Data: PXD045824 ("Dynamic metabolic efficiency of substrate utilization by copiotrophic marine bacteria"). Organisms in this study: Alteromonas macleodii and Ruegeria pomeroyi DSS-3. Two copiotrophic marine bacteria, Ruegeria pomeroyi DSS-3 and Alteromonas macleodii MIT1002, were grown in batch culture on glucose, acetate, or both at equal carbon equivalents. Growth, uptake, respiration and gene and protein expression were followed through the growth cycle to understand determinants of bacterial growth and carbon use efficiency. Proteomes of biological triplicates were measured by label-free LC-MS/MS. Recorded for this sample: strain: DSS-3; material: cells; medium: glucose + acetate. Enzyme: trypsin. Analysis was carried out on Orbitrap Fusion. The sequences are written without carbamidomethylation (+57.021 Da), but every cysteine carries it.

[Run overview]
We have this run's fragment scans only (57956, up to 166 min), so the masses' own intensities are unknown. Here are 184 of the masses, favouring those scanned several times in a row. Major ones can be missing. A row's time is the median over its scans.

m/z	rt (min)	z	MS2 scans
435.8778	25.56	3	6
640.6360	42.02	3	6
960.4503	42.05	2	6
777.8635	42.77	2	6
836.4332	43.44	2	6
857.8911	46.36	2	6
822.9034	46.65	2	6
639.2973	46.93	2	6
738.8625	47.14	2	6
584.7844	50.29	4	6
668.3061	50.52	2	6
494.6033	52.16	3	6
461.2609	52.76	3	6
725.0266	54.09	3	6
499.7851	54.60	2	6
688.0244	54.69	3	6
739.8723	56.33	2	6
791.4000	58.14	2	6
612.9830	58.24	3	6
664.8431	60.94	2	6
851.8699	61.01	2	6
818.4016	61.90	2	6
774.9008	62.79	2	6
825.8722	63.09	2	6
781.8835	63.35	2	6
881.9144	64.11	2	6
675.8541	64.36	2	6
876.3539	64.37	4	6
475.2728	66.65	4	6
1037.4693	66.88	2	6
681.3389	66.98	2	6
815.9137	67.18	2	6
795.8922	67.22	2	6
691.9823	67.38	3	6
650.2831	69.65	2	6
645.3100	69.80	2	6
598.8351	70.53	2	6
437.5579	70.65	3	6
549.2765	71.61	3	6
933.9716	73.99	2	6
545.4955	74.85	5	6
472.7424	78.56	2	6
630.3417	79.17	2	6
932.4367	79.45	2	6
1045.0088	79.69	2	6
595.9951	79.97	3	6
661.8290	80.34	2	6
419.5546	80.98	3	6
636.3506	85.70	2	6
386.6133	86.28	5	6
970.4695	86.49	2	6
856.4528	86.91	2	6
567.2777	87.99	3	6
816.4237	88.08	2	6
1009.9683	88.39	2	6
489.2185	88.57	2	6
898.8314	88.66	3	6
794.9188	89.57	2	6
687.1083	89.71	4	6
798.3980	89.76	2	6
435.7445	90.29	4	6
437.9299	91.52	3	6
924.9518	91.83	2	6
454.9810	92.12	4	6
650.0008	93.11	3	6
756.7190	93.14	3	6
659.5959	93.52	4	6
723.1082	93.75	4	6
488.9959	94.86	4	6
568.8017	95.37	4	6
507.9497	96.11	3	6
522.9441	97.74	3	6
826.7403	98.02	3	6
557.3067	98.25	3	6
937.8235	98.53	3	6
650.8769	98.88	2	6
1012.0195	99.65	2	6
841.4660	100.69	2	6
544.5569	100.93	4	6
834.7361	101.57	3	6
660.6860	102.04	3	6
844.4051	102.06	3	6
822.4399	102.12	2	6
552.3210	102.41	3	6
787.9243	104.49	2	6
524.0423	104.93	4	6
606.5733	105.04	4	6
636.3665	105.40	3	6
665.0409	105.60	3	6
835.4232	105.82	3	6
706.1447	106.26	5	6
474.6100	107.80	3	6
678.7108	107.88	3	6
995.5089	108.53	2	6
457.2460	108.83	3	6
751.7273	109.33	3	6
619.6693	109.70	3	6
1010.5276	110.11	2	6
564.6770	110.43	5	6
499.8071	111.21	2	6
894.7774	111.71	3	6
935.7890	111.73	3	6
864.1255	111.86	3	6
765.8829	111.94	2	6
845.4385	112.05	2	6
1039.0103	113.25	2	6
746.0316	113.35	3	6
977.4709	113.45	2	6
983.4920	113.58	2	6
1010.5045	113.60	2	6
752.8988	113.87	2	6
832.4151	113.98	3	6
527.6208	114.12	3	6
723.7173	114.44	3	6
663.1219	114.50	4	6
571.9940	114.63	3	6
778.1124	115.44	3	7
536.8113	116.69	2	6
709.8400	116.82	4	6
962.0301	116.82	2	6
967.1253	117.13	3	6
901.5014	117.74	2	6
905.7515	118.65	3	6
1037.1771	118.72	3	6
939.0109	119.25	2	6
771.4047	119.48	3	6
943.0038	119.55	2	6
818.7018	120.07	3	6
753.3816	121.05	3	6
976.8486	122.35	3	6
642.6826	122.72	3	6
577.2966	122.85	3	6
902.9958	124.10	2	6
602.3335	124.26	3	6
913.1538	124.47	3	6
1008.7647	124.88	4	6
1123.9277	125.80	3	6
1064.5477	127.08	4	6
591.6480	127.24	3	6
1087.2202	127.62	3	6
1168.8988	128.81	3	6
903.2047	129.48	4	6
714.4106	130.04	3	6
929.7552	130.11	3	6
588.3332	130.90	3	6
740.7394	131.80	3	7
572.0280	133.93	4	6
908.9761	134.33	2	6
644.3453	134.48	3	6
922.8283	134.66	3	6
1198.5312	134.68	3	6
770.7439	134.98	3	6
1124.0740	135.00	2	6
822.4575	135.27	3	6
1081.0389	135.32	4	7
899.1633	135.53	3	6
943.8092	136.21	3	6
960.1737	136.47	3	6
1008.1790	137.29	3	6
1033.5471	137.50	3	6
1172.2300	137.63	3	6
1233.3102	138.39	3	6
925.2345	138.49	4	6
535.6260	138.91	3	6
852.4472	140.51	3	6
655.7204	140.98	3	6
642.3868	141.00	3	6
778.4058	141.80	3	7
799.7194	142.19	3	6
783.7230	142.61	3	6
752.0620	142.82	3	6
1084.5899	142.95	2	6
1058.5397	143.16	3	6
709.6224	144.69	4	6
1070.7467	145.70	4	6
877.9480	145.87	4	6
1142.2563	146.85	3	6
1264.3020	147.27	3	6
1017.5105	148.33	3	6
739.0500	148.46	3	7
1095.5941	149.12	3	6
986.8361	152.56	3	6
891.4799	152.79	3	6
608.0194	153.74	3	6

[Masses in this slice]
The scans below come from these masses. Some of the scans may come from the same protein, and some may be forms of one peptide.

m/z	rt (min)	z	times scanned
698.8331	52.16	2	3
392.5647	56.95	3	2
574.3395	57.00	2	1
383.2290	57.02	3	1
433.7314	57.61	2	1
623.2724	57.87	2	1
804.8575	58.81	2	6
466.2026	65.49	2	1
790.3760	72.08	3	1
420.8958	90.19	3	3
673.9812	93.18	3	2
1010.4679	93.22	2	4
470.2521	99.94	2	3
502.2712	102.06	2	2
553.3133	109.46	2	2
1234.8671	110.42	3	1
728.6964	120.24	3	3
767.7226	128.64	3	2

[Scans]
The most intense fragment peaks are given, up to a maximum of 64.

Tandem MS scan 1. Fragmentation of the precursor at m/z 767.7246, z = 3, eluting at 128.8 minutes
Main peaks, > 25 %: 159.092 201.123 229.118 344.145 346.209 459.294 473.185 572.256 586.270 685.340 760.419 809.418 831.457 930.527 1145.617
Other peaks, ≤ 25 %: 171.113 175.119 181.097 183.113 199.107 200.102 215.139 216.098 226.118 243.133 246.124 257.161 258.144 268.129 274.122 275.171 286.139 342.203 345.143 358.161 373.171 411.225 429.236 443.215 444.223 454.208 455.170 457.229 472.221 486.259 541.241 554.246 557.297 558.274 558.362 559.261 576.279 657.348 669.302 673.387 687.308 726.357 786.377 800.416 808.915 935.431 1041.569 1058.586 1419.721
What each peak is:
159.092 imm W
171.113 int. VA
181.097 int. PT-H2O
199.107 int. PT
200.102 int. AQ
201.123 a2
215.139 int. IE-CO
216.098 int. SQ
229.118 b2
243.133 int. IE
257.161 y2-H2O
258.144 y2-NH3
268.129 int. PTS-H2O
275.171 y2
286.139 int. PTS
342.203 int. IEV
344.145 b3
346.209 y3
358.161 int. DIE
373.171 int. VASD
429.236 a4
457.229 b4
459.294 y4
472.221 int. PTSW
473.185 int. DDIE
558.274 a5
558.362 y5
586.270 b5
657.348 y12-H2O++
673.387 y6
685.340 b6
687.308 int. PTSWSQ
760.419 y7
808.915 y15++
809.418 y15++ 13C
831.457 y8
930.527 y9
1058.586 y10
1145.617 y11
Plausible peptides:
#1 LDDIEVPTSWSQVASDVIAQK (99%)
Protein: Vitamin B12-dependent ribonucleotide reductase (nrdJ, Q5LRJ1)

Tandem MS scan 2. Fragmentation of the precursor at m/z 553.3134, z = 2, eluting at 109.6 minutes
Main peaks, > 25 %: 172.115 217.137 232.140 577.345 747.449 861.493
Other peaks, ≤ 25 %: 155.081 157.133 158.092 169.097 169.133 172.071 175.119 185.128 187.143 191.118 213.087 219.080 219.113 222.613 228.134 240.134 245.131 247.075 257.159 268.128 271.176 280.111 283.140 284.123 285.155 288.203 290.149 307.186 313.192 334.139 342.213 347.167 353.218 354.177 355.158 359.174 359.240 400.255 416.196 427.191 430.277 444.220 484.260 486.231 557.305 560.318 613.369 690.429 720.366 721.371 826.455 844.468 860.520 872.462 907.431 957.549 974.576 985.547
What each peak is:
157.133 int. AI-CO
158.092 y1-NH3
172.071 int. NG
175.119 y1
185.128 int. AI
191.118 int. FA-CO
217.137 a2
219.113 int. FA
228.134 int. LN
245.131 b2
271.176 y2-NH3
285.155 int. LNG
288.203 y2
290.149 int. FAA
342.213 y3-NH3
359.174 b3
359.240 y3
416.196 b4
430.277 y4
560.318 y5-NH3
577.345 y5
690.429 y6
747.449 y7
844.468 y8-NH3
861.493 y8
957.549 y9-NH3
974.576 y9
Plausible peptides:
#1 MLNGIFAAIR (99%)
Protein: Vitamin B12-dependent ribonucleotide reductase (nrdJ, Q5LRJ1)

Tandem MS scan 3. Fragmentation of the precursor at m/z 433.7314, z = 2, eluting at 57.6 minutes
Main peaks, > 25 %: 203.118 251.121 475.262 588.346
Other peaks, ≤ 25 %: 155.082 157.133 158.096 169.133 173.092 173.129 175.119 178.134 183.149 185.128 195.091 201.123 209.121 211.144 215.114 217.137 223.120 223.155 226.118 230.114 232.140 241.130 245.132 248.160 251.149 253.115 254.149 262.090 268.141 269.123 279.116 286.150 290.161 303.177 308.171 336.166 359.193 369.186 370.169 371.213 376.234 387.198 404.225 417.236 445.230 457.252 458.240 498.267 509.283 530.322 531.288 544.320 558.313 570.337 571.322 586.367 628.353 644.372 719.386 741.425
What each peak is:
155.082 int. AT-H2O
157.133 int. LA-CO
173.092 int. AT
175.119 y1
185.128 int. LA
217.137 int. ML-CO
230.114 int. TQ
245.132 int. ML
251.121 a2
279.116 b2
286.150 y2-NH3
303.177 y2
387.198 y3-NH3
404.225 y3
445.230 b4-H2O
457.252 y4-H2O
458.240 y4-NH3
475.262 y4
570.337 y5-H2O
571.322 y5-NH3
588.346 y5
719.386 y6
Plausible peptides:
#1 FMLATQR (99%)
Protein: Vitamin B12-dependent ribonucleotide reductase (nrdJ, Q5LRJ1)

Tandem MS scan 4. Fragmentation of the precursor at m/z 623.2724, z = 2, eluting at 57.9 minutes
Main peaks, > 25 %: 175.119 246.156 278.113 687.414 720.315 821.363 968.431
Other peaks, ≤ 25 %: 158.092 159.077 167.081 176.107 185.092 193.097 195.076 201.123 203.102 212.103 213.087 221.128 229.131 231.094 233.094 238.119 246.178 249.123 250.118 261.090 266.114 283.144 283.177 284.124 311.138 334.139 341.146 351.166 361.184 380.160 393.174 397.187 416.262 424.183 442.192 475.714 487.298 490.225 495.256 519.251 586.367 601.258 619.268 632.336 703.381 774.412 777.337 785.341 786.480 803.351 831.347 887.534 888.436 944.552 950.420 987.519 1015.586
What each peak is:
158.092 y1-NH3
175.119 y1
185.092 int. TT-H2O
203.102 int. TT
221.128 int. FT-CO
229.131 y2-NH3
246.156 y2
249.123 int. FT
250.118 a3
278.113 b3
283.144 int. YF-CO
311.138 int. YF
361.184 y3
475.714 y8-H2O++
490.225 y4
601.258 y5-H2O
619.268 y5
720.315 y6
803.351 y7-H2O
821.363 y7
950.420 y8-H2O
968.431 y8
Plausible peptides:
#1 GGYFTTEEDAR (99%)
Protein: Vitamin B12-dependent ribonucleotide reductase (nrdJ, Q5LRJ1)
Probably co-isolated: ETAGTVTVAQIR, charge 2, m/z 623.34; its peaks: y3 416.262, y4 487.298, y5 586.367, y6 687.414, y7 786.480, y8 887.534, y9 944.552, y10 1015.586

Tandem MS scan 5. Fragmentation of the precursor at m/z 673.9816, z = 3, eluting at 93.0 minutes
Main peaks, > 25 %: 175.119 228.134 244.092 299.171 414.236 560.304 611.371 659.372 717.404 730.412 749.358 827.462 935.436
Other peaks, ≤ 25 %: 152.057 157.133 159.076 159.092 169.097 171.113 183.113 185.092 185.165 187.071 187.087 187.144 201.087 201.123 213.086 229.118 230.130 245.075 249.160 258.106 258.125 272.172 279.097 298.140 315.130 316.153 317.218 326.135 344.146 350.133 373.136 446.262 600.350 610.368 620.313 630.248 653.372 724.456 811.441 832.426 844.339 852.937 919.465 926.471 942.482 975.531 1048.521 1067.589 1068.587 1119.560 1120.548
What each peak is:
159.092 imm W
230.130 a2
244.092 int. DGA
258.106 int. GAE
258.125 b2
317.218 y3
326.135 int. EVD-H2O
344.146 int. EVD
350.133 int. DAY
373.136 int. DGAE
414.236 y8++
446.262 y4
560.304 y5
630.248 b6
659.372 y6
730.412 y7
827.462 y8
844.339 b8
942.482 y9
Plausible peptides:
#1 AWDGAEVDAYDPAVNEGLK (99%)
Protein: Vitamin B12-dependent ribonucleotide reductase (nrdJ, Q5LRJ1)

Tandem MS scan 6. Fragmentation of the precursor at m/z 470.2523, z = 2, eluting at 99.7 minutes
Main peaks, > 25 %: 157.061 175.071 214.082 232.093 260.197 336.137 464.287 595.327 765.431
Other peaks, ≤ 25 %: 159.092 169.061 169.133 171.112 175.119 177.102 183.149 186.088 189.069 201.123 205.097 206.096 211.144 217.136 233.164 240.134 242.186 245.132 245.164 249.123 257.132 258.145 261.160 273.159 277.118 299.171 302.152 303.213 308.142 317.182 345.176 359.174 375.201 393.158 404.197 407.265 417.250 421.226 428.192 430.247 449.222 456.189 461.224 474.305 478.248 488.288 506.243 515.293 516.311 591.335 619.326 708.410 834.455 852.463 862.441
What each peak is:
157.061 b2-H2O
171.112 int. GL
175.071 b2
177.102 int. GF-CO
189.069 int. MG
205.097 int. GF
214.082 b3-H2O
217.136 int. LM-CO
232.093 b3
233.164 int. FL-CO
240.134 int. SGL-H2O
242.186 y2-H2O
245.132 int. LM
258.145 int. SGL
260.197 y2
261.160 int. FL
302.152 int. GLM
317.182 a4
336.137 int. MGF
345.176 b4
359.174 int. GLMG
407.265 y3
449.222 int. LMGF
464.287 y4
595.327 y5
708.410 y6
765.431 y7
834.455 y8-H2O
852.463 y8
Plausible peptides:
#1 SSGLMGFLK (99%)
Protein: Vitamin B12-dependent ribonucleotide reductase (nrdJ, Q5LRJ1)

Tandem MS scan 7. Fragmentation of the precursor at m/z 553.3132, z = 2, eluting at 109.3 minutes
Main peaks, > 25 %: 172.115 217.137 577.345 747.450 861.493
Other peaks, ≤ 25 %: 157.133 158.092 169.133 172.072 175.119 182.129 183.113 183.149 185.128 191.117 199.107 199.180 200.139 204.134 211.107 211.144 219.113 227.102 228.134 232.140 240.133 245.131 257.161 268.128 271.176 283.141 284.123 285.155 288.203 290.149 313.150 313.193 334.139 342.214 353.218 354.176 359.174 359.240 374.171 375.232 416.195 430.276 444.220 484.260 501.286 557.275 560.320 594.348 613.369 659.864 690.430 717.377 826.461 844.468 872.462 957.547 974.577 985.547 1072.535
Same precursor as scan 2 and at about the same time. Recurring here: that scan's y2, y3, y4, y5, y6, y7, y8 and y9.
What each peak is:
157.133 int. AI-CO
158.092 y1-NH3
172.072 int. NG
175.119 y1
185.128 int. AI
191.117 int. FA-CO
200.139 int. LN-CO
217.137 a2
219.113 int. FA
228.134 int. LN
245.131 b2
271.176 y2-NH3
285.155 int. LNG
288.203 y2
290.149 int. FAA
342.214 y3-NH3
359.174 b3
359.240 y3
416.195 b4
430.276 y4
560.320 y5-NH3
577.345 y5
690.430 y6
747.450 y7
844.468 y8-NH3
861.493 y8
957.547 y9-NH3
974.577 y9
Plausible peptides:
#1 MLNGIFAAIR (99%)
Protein: Vitamin B12-dependent ribonucleotide reductase (nrdJ, Q5LRJ1)

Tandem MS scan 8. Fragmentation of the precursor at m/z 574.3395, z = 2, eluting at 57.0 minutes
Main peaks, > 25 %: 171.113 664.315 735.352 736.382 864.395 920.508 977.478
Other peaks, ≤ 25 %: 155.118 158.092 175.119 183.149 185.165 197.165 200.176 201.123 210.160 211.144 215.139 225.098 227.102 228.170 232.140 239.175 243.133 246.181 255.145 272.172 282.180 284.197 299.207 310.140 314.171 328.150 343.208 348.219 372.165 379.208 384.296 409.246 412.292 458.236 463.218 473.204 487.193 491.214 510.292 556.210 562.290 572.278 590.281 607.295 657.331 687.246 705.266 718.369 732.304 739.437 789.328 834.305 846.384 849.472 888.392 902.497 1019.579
What each peak is:
200.176 a2
210.160 b2-H2O
211.144 b2-NH3
228.170 b2
246.181 y2
282.180 b3-NH3
299.207 b3
310.140 int. PET-H2O
328.150 int. PET
384.296 a4
409.246 y3
412.292 b4
491.214 int. PETY
510.292 y4
590.281 int. PETYV
736.382 y6
739.437 b7
849.472 y7
902.497 b8
920.508 y8
1019.579 y9
Plausible peptides:
#1 KVAIPETYVK (99%)
Protein: Vitamin B12-dependent ribonucleotide reductase (nrdJ, Q5LRJ1)
Probably co-isolated: AVIEAGNNFGR, charge 2, m/z 574.30; its peaks: b2 171.113, y1 175.119, y2 232.140, b3 284.197, y3 379.208, y5 607.295, y6 664.315, y7 735.352, y8 864.395, y9 977.478

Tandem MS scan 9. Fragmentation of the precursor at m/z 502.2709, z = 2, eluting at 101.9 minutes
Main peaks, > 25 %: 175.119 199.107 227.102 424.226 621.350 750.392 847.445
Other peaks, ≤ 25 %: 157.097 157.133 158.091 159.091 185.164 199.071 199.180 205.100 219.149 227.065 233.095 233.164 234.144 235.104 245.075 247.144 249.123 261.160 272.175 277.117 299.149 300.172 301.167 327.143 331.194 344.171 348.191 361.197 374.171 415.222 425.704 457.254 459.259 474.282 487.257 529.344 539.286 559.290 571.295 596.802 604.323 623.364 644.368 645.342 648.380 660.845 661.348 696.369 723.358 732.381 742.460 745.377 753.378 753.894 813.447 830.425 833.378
What each peak is:
157.097 b2
158.091 y1-NH3
159.091 imm W
175.119 y1
199.107 int. PE-CO
227.102 int. PE
233.164 int. FL-CO
249.123 int. EF-CO
261.160 int. FL
272.175 int. LW-CO
277.117 int. EF
300.172 int. LW
344.171 y2-NH3
361.197 y2
374.171 int. PEF
415.222 y6-H2O++
424.226 y6++
457.254 y3-NH3
474.282 y3
487.257 int. PEFL
604.323 y4-NH3
621.350 y4
732.381 y5-H2O
750.392 y5
830.425 y6-NH3
847.445 y6
Plausible peptides:
#1 GVPEFLWR (99%)
Protein: Vitamin B12-dependent ribonucleotide reductase (nrdJ, Q5LRJ1)

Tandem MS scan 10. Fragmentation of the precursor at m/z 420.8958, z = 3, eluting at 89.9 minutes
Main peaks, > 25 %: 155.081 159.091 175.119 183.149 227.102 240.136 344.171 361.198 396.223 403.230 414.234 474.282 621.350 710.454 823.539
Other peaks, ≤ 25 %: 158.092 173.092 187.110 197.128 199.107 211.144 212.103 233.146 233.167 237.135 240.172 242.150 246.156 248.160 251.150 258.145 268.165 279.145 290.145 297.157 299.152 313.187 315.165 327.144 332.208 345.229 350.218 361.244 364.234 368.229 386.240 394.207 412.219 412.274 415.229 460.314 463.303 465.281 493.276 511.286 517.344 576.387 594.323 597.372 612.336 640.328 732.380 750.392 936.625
Against scan 9, this peptide measures about 257.14 Da heavier. The peaks in common include that scan's y1, y2, y3, y4 and y5. Shifted by that mass: scan 9's b2 to 414.234 (b4 here).
What each peak is:
158.092 y1-NH3
159.091 imm W
175.119 y1
197.128 int. VP
199.107 b4-NH3++
227.102 int. PE
240.136 b2-H2O
258.145 b2
297.157 b3-H2O
315.165 b3
344.171 y2-NH3
361.198 y2
386.240 a4
396.223 b4-H2O
414.234 b4
474.282 y3
493.276 b5-H2O
511.286 b5
612.336 a6
621.350 y4
640.328 b6
732.380 y5-H2O
750.392 y5
Plausible peptides:
#1 EKGVPEFLWR (99%)
Protein: Vitamin B12-dependent ribonucleotide reductase (nrdJ, Q5LRJ1)
Probably co-isolated: ATGPILLHVLTK, charge 3, m/z 421.60; its peaks: b2 173.092, y2 248.160, y3 361.244, y4 460.314, y5 597.372, y6 710.454, y7 823.539, y8 936.625

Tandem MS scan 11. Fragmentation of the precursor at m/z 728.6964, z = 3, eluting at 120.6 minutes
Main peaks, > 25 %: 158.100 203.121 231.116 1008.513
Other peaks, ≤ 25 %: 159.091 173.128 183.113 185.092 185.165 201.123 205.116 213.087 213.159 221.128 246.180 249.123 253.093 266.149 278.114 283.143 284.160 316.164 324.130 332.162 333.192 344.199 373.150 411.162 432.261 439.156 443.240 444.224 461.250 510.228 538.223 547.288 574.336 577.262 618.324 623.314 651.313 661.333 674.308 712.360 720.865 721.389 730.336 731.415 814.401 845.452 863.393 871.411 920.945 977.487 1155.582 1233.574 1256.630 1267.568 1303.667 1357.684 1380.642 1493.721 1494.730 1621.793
What each peak is:
159.091 imm W
185.092 int. PD-CO
185.165 int. VI-CO
203.121 a2
213.087 int. PD
213.159 int. VI
231.116 b2
253.093 int. DH
316.164 y2-NH3
324.130 int. ADH
333.192 y2
344.199 b3
439.156 int. DADH
443.240 y3-H2O
444.224 y3-NH3
461.250 y3
574.336 y4
720.865 y11++
730.336 int. PDIEQF
871.411 y14++
920.945 y15++
977.487 y16++
1303.667 y10
Plausible peptides:
#1 MVIVDADHPDIEQFIQWK (99%)
Protein: Vitamin B12-dependent ribonucleotide reductase (nrdJ, Q5LRJ1)
Probably co-isolated: VTTFYNLADWVK, charge 2, m/z 728.88; its peaks: b2 201.123, y2 246.180, y3 432.261, y4 547.288, y5 618.324, y7 845.452, y8 1008.513, y9 1155.582, y10 1256.630, y11 1357.684

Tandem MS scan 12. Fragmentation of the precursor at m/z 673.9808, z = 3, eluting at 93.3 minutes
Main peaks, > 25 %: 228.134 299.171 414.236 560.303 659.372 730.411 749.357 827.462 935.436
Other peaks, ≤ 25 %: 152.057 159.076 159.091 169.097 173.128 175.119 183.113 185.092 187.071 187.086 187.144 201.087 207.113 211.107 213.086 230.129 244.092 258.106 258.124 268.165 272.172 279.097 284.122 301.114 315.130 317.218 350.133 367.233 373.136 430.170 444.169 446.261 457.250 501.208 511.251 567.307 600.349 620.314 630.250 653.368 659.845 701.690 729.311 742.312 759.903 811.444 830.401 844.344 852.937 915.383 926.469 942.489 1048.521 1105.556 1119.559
The same precursor as scan 5 and at about the same time. Recurring here: scan 5's y3, y4, y5, y6, y7, y8, y8++ and y9.
What each peak is:
159.091 imm W
230.129 a2
244.092 int. DGA
258.124 b2
268.165 int. PAV
284.122 int. DPA
301.114 int. NEG
317.218 y3
350.133 int. DAY
373.136 int. DGAE
414.236 y8++
430.170 b4
446.261 y4
501.208 b5
511.251 int. PAVNE
560.303 y5
630.250 b6
659.372 y6
730.411 y7
827.462 y8
844.344 b8
915.383 b9
942.489 y9
1105.556 y10
Plausible peptides:
#1 AWDGAEVDAYDPAVNEGLK (99%)
Protein: Vitamin B12-dependent ribonucleotide reductase (nrdJ, Q5LRJ1)

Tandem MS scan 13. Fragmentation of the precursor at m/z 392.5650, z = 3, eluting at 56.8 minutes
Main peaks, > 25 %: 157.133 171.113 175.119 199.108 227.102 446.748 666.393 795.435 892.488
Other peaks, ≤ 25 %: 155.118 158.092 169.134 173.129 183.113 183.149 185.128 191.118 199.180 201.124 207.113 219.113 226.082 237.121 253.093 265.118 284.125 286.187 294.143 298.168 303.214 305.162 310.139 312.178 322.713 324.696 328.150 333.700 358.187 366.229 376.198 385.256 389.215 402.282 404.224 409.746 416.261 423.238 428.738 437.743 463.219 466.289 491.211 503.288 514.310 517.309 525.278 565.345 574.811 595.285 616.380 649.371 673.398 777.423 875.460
What each peak is:
157.133 int. AI-CO
158.092 y1-NH3
171.113 b2
175.119 y1
185.128 int. AI
199.108 int. PE-CO
227.102 int. PE
237.121 int. TY-CO
265.118 int. TY
286.187 y2-NH3
298.168 y7+++
303.214 y2
310.139 int. PET-H2O
324.696 y5-H2O++
328.150 int. PET
333.700 y5++
385.256 y3-NH3
389.215 y6-H2O++
402.282 y3
437.743 y7-H2O++
446.748 y7++
491.211 int. PETY
503.288 y8++
565.345 y4
649.371 y5-NH3
666.393 y5
777.423 y6-H2O
795.435 y6
875.460 y7-NH3
892.488 y7
Plausible peptides:
#1 VAIPETYVKR (99%)
Protein: Vitamin B12-dependent ribonucleotide reductase (nrdJ, Q5LRJ1)

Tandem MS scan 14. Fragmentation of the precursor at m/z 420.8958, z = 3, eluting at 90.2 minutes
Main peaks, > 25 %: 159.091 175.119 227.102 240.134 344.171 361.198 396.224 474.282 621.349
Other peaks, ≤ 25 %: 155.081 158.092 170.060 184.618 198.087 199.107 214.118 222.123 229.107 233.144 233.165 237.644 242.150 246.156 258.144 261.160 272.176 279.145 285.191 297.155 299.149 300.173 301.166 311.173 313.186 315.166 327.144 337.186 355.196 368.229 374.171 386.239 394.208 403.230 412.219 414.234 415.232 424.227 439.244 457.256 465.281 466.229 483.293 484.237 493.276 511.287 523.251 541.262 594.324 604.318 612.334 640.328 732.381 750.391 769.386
Same precursor as scan 10 and at about the same time. Shared peaks include scan 10's b4, b5, b6, y1, y2, y3, y4 and y5.
What each peak is:
158.092 y1-NH3
159.091 imm W
175.119 y1
199.107 b4-NH3++
227.102 int. PE
233.165 int. FL-CO
237.644 y3++
240.134 b2-H2O
258.144 b2
261.160 int. FL
272.176 int. LW-CO
285.191 int. KGV
297.155 b3-H2O
300.173 int. LW
315.166 b3
344.171 y2-NH3
361.198 y2
374.171 int. PEF
386.239 a4
396.224 b4-H2O
414.234 b4
424.227 y6++
457.256 y3-NH3
474.282 y3
483.293 a5
493.276 b5-H2O
511.287 b5
604.318 y4-NH3
612.334 a6
621.349 y4
640.328 b6
732.381 y5-H2O
750.391 y5
769.386 b7-H2O
Plausible peptides:
#1 EKGVPEFLWR (99%)
Protein: Vitamin B12-dependent ribonucleotide reductase (nrdJ, Q5LRJ1)

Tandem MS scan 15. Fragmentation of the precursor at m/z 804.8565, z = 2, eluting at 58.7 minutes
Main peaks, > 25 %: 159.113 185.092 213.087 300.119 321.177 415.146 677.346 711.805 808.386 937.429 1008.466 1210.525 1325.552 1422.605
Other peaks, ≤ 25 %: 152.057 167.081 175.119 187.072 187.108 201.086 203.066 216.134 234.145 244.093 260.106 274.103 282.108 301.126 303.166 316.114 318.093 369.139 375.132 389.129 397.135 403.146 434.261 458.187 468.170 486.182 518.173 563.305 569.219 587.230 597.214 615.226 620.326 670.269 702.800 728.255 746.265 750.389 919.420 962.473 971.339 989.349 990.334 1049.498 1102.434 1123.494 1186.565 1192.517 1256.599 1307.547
What each peak is:
159.113 a2
185.092 int. PD-CO
187.072 int. DA
187.108 b2
201.086 int. AE
203.066 int. DS
213.087 int. PD
216.134 y2-H2O
234.145 y2
244.093 int. GGE
274.103 int. SDA
282.108 int. PDS-H2O
300.119 int. PDS
303.166 y3-H2O
316.114 int. DAE
318.093 int. DSD
321.177 y3
375.132 int. EMGG
389.129 int. DSDA
403.146 int. SDAE
415.146 int. PDSD
434.261 y4
486.182 int. PDSDA
563.305 y5
615.226 int. PDSDAE
620.326 y6
677.346 y7
702.800 y14-H2O++
711.805 y14++
808.386 y8
919.420 y9-H2O
937.429 y9
1008.466 y10
1123.494 y11
1192.517 y12-H2O
1210.525 y12
1307.547 y13-H2O
1325.552 y13
1422.605 y14
Plausible peptides:
#1 SVPDSDAEMGGEISSK (99%)
Protein: Vitamin B12-dependent ribonucleotide reductase (nrdJ, Q5LRJ1)
Probably co-isolated: MQYHSPDSFAQAAR, charge 2, m/z 804.86; its peaks: y1 175.119, b2 260.106, y7 750.389, y9 962.473, y10 1049.498, y11 1186.565

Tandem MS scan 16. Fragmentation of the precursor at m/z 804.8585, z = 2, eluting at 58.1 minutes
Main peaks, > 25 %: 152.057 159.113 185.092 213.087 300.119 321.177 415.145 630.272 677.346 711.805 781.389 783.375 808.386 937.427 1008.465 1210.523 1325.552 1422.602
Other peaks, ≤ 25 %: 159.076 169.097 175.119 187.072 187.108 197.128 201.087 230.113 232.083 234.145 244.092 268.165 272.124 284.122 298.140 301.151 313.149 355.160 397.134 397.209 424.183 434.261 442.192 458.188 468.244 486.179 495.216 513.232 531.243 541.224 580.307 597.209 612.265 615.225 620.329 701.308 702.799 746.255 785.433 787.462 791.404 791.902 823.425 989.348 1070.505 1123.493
The same precursor as scan 15. Recurring here: that scan's y8, y9, y10, y11, y12, y13, y14 and y14++.
What each peak is:
159.076 int. DA-CO
159.113 a2
169.097 b2-H2O
185.092 int. PD-CO
187.072 int. DA
187.108 b2
197.128 int. VP
201.087 int. AE
213.087 int. PD
234.145 y2
244.092 int. GGE
300.119 int. PDS
321.177 y3
415.145 int. PDSD
434.261 y4
615.225 int. PDSDAE
620.329 y6
677.346 y7
702.799 y14-H2O++
711.805 y14++
808.386 y8
937.427 y9
1008.465 y10
1123.493 y11
1210.523 y12
1325.552 y13
1422.602 y14
Plausible peptides:
#1 SVPDSDAEMGGEISSK (99%)
Protein: Vitamin B12-dependent ribonucleotide reductase (nrdJ, Q5LRJ1)

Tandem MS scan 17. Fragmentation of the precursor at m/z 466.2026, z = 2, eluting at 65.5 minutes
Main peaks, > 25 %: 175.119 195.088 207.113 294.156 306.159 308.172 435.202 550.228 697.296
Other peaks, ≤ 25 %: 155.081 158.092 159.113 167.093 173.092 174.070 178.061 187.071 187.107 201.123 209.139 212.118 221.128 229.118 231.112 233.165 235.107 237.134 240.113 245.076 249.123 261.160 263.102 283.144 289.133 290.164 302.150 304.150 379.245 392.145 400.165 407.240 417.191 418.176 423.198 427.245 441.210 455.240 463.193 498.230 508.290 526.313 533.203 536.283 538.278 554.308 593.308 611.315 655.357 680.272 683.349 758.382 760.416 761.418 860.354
What each peak is:
158.092 y1-NH3
175.119 y1
207.113 a2
235.107 b2
245.076 int. DE
263.102 int. FD
289.133 y2-NH3
306.159 y2
392.145 int. FDE
417.191 y3-H2O
418.176 y3-NH3
435.202 y3
533.203 y4-NH3
550.228 y4
680.272 y5-NH3
697.296 y5
860.354 y6
Plausible peptides:
#1 AYFDEMR (99%)
Protein: Vitamin B12-dependent ribonucleotide reductase (nrdJ, Q5LRJ1)
Probably co-isolated: ATFLGHVEG, charge 2, m/z 465.74; its peaks: b2 173.092, y3 304.150, y4 441.210, y5 498.230, y6 611.315, y7 758.382

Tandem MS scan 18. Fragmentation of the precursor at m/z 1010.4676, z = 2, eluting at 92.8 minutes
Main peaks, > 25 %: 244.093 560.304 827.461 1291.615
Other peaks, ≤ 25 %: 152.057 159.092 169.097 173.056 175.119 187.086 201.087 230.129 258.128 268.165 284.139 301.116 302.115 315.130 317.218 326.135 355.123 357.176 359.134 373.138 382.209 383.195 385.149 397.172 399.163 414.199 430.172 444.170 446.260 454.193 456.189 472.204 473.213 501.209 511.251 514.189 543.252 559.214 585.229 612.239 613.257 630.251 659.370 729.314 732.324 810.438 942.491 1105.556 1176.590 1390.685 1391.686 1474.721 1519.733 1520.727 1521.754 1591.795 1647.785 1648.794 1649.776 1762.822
The same neutral mass as scan 12, in a different charge state. Shared peaks include scan 12's b6, y3, y4, y5, y6, y8, y9 and y10.
What each peak is:
159.092 imm W
169.097 int. PA
173.056 int. DG
201.087 int. AE
230.129 a2
244.093 int. NE
268.165 int. PAV
301.116 int. NEG
302.115 int. WD
317.218 y3
357.176 int. GAEV
359.134 int. WDG
373.138 int. DGAE
382.209 int. PAVN
383.195 int. DPAV
414.199 int. AVNE
430.172 b4
446.260 y4
473.213 a5
501.209 b5
511.251 int. PAVNE
560.304 y5
612.239 b6-H2O
630.251 b6
659.370 y6
729.314 b7
810.438 y8-NH3
827.461 y8
942.491 y9
1105.556 y10
1176.590 y11
1291.615 y12
1390.685 y13
1391.686 y13 13C
1519.733 y14
1520.727 y14 13C
1647.785 y16
1648.794 y16 13C
1762.822 y17
Plausible peptides:
#1 AWDGAEVDAYDPAVNEGLK (99%)
Protein: Vitamin B12-dependent ribonucleotide reductase (nrdJ, Q5LRJ1)

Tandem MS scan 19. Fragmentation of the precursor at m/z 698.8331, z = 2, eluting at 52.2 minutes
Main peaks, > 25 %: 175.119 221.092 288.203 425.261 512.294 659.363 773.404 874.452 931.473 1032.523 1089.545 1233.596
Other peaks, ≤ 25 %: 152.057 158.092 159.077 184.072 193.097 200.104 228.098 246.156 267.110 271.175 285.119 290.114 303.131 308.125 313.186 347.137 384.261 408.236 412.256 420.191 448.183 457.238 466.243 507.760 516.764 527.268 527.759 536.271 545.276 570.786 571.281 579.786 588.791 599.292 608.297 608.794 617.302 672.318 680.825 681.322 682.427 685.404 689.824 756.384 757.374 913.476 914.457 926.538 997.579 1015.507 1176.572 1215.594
What each peak is:
158.092 y1-NH3
159.077 int. GT
175.119 y1
193.097 a2
221.092 b2
271.175 y2-NH3
288.203 y2
290.114 b3-H2O
303.131 int. GSGT
308.125 b3
347.137 b4-H2O
408.236 y3-NH3
425.261 y3
448.183 b5-H2O
457.238 y8-H2O++
466.243 y8++
507.760 y9-H2O++
512.294 y4
516.764 y9++
536.271 y10-H2O++
545.276 y10++
579.786 y11-H2O++
588.791 y11++
608.297 y12-H2O++
608.794 y12-NH3++
617.302 y12++
659.363 y5
689.824 parent-H2O++
756.384 y6-NH3
773.404 y6
874.452 y7
931.473 y8
1032.523 y9
1089.545 y10
1176.572 y11
1215.594 y12-H2O
1233.596 y12
Plausible peptides:
#1 YGSGTGTNFSHLR (99%)
Protein: Vitamin B12-dependent ribonucleotide reductase (nrdJ, Q5LRJ1)

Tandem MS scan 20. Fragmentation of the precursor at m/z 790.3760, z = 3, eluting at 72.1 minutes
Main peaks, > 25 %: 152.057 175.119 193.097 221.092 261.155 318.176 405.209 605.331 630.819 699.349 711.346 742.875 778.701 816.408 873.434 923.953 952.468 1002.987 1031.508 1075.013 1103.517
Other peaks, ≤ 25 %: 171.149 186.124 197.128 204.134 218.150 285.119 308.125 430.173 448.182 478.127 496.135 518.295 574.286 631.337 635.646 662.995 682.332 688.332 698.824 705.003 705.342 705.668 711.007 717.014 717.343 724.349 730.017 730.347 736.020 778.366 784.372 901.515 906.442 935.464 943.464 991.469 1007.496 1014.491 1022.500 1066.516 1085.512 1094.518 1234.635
Relative to scan 19, the neutral mass is about 972.45 Da heavier. The peaks in common include scan 19's b2 and b3. Shifted by that mass, divided by the ion's charge: scan 19's y8++ to 952.468 (y19++ here), y9++ to 1002.987 (y20++ here), y10++ to 1031.508 (y21++ here), y11++ to 1075.013 (y22++ here), y12++ to 1103.517 (y23++ here).
What each peak is:
186.124 y2-H2O
193.097 a2
204.134 y2
221.092 b2
261.155 y3
308.125 b3
318.176 y4
405.209 y5
448.182 b5-H2O
518.295 y6
574.286 y12++
605.331 y7
630.819 y13++
699.349 y14++
717.014 y22+++
717.343 y8-NH3
736.020 y23+++
742.875 y15++
784.372 parent-H2O+++
816.408 y16++
873.434 y17++
923.953 y18++
943.464 y19-H2O++
952.468 y19++
991.469 y11
1002.987 y20++
1022.500 y21-H2O++
1031.508 y21++
1066.516 y22-NH3++
1075.013 y22++
1094.518 y23-H2O++
1103.517 y23++
Plausible peptides:
#1 YGSGTGTNFSHLRAEGESLSGGGK (99%)
Protein: Vitamin B12-dependent ribonucleotide reductase (nrdJ, Q5LRJ1)

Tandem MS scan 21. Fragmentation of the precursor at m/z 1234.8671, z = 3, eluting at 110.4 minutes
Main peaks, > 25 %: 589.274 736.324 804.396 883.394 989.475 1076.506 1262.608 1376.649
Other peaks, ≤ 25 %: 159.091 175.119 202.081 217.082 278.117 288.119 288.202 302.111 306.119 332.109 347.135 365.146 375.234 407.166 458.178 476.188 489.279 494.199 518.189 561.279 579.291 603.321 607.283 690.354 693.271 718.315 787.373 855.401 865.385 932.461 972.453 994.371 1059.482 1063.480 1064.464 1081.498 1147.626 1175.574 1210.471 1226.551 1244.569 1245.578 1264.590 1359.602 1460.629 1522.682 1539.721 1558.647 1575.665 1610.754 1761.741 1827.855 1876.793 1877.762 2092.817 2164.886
What each peak is:
159.091 imm W
175.119 y1
202.081 int. NS
217.082 int. DT
288.119 int. SEA
288.202 y2
302.111 int. DW
306.119 b3
332.109 int. DTD
347.135 int. YNS-H2O
365.146 int. YNS
375.234 y3
407.166 b4
476.188 b5-H2O
489.279 y4
494.199 b5
518.189 int. DTDW
579.291 y11-H2O++
589.274 b6-H2O
603.321 y5
607.283 b6
690.354 y6
693.271 int. PTYDTD
718.315 b7-H2O
736.324 b7
787.373 y7-NH3
804.396 y7
855.401 a8
865.385 b8-H2O
883.394 b8
932.461 y8
972.453 y9-NH3
989.475 y9
1059.482 y10-NH3
1063.480 b10-H2O
1064.464 y19++
1076.506 y10
1081.498 b10
1175.574 y11
1226.551 b11-H2O
1244.569 b11
1245.578 y12-NH3
1262.608 y12
1376.649 y13
1460.629 b13
1522.682 y14-NH3
1539.721 y14
1558.647 b14-NH3
1575.665 b14
1610.754 y15
1761.741 b15
2092.817 b18
Plausible peptides:
#1 (pyro)-QGHTSIEFPTYDTDWDSEAYNSVSGQNSNNSIR (99%)
Protein: Vitamin B12-dependent ribonucleotide reductase (nrdJ, Q5LRJ1)

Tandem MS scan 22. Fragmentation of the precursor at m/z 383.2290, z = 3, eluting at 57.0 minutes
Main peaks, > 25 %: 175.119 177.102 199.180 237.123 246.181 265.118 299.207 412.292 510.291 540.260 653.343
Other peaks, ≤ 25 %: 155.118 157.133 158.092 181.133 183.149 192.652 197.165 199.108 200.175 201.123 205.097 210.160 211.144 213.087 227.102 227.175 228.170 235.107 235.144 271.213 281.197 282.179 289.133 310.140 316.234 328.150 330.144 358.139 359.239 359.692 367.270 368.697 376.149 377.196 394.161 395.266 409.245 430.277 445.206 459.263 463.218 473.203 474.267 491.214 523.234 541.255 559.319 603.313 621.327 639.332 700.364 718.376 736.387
Same neutral mass as scan 8, in a different charge state and at about the same time. The peaks in common include scan 8's b2, b3, b4, y2, y3, y4 and y6.
What each peak is:
200.175 a2
210.160 b2-H2O
211.144 b2-NH3
228.170 b2
246.181 y2
271.213 a3
281.197 b3-H2O
282.179 b3-NH3
299.207 b3
310.140 int. PET-H2O
328.150 int. PET
359.692 y6-H2O++
368.697 y6++
376.149 int. ETY-H2O
394.161 int. ETY
395.266 b4-NH3
409.245 y3
412.292 b4
491.214 int. PETY
510.291 y4
621.327 y5-H2O
639.332 y5
718.376 y6-H2O
736.387 y6
Plausible peptides:
#1 KVAIPETYVK (99%)
Protein: Vitamin B12-dependent ribonucleotide reductase (nrdJ, Q5LRJ1)

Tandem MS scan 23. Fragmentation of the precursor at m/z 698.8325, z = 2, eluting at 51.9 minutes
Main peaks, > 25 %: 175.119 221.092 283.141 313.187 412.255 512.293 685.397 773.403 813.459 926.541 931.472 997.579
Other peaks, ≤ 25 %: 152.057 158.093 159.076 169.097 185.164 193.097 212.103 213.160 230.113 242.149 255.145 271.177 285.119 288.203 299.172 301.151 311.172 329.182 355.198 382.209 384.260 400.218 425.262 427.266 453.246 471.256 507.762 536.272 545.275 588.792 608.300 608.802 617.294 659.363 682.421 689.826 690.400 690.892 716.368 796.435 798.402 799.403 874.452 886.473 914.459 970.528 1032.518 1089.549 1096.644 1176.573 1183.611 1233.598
Same precursor as scan 19 and at about the same time. Recurring here: scan 19's y7, y8, y9, y10, y10++, y11, y11++ and y12.
What each peak is:
158.093 y1-NH3
159.076 int. GT
175.119 y1
193.097 a2
221.092 b2
271.177 y2-NH3
288.203 y2
425.262 y3
507.762 y9-H2O++
512.293 y4
536.272 y10-H2O++
545.275 y10++
588.792 y11++
608.300 y12-H2O++
608.802 y12-H2O++ 13C
659.363 y5
689.826 parent-H2O++
773.403 y6
874.452 y7
931.472 y8
1032.518 y9
1089.549 y10
1176.573 y11
1233.598 y12
Plausible peptides:
#1 YGSGTGTNFSHLR (99%)
Protein: Vitamin B12-dependent ribonucleotide reductase (nrdJ, Q5LRJ1)

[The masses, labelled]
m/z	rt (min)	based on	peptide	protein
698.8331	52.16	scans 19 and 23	YGSGTGTNFSHLR	nrdJ
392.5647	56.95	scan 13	VAIPETYVKR	nrdJ
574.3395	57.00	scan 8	KVAIPETYVK	nrdJ
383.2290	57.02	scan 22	KVAIPETYVK	nrdJ
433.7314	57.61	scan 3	FMLATQR	nrdJ
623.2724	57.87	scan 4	GGYFTTEEDAR	nrdJ
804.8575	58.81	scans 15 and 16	SVPDSDAEMGGEISSK	nrdJ
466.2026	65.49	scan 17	AYFDEMR	nrdJ
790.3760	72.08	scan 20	YGSGTGTNFSHLRAEGESLSGGGK	nrdJ
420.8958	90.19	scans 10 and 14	EKGVPEFLWR	nrdJ
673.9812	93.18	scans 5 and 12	AWDGAEVDAYDPAVNEGLK	nrdJ
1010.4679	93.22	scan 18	AWDGAEVDAYDPAVNEGLK	nrdJ
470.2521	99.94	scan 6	SSGLMGFLK	nrdJ
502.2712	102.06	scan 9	GVPEFLWR	nrdJ
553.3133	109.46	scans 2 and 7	MLNGIFAAIR	nrdJ
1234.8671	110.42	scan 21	(pyro)-QGHTSIEFPTYDTDWDSEAYNSVSGQNSNNSIR	nrdJ
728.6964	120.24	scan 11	MVIVDADHPDIEQFIQWK	nrdJ
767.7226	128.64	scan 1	LDDIEVPTSWSQVASDVIAQK	nrdJ

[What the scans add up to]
- Scans 1, 2, 3, 4, 5, 6, 7, 8, 9, 10, 11, 12, 13, 14, 15, 16, 17, 18, 19, 20, 21, 22 and 23: 16 peptides of Vitamin B12-dependent ribonucleotide reductase (nrdJ, Q5LRJ1). These scans cover residues 38-58, 74-99, 116-140, 219-251, 272-289, 309-337, 345-355 and 362-394 of its 1214 residues.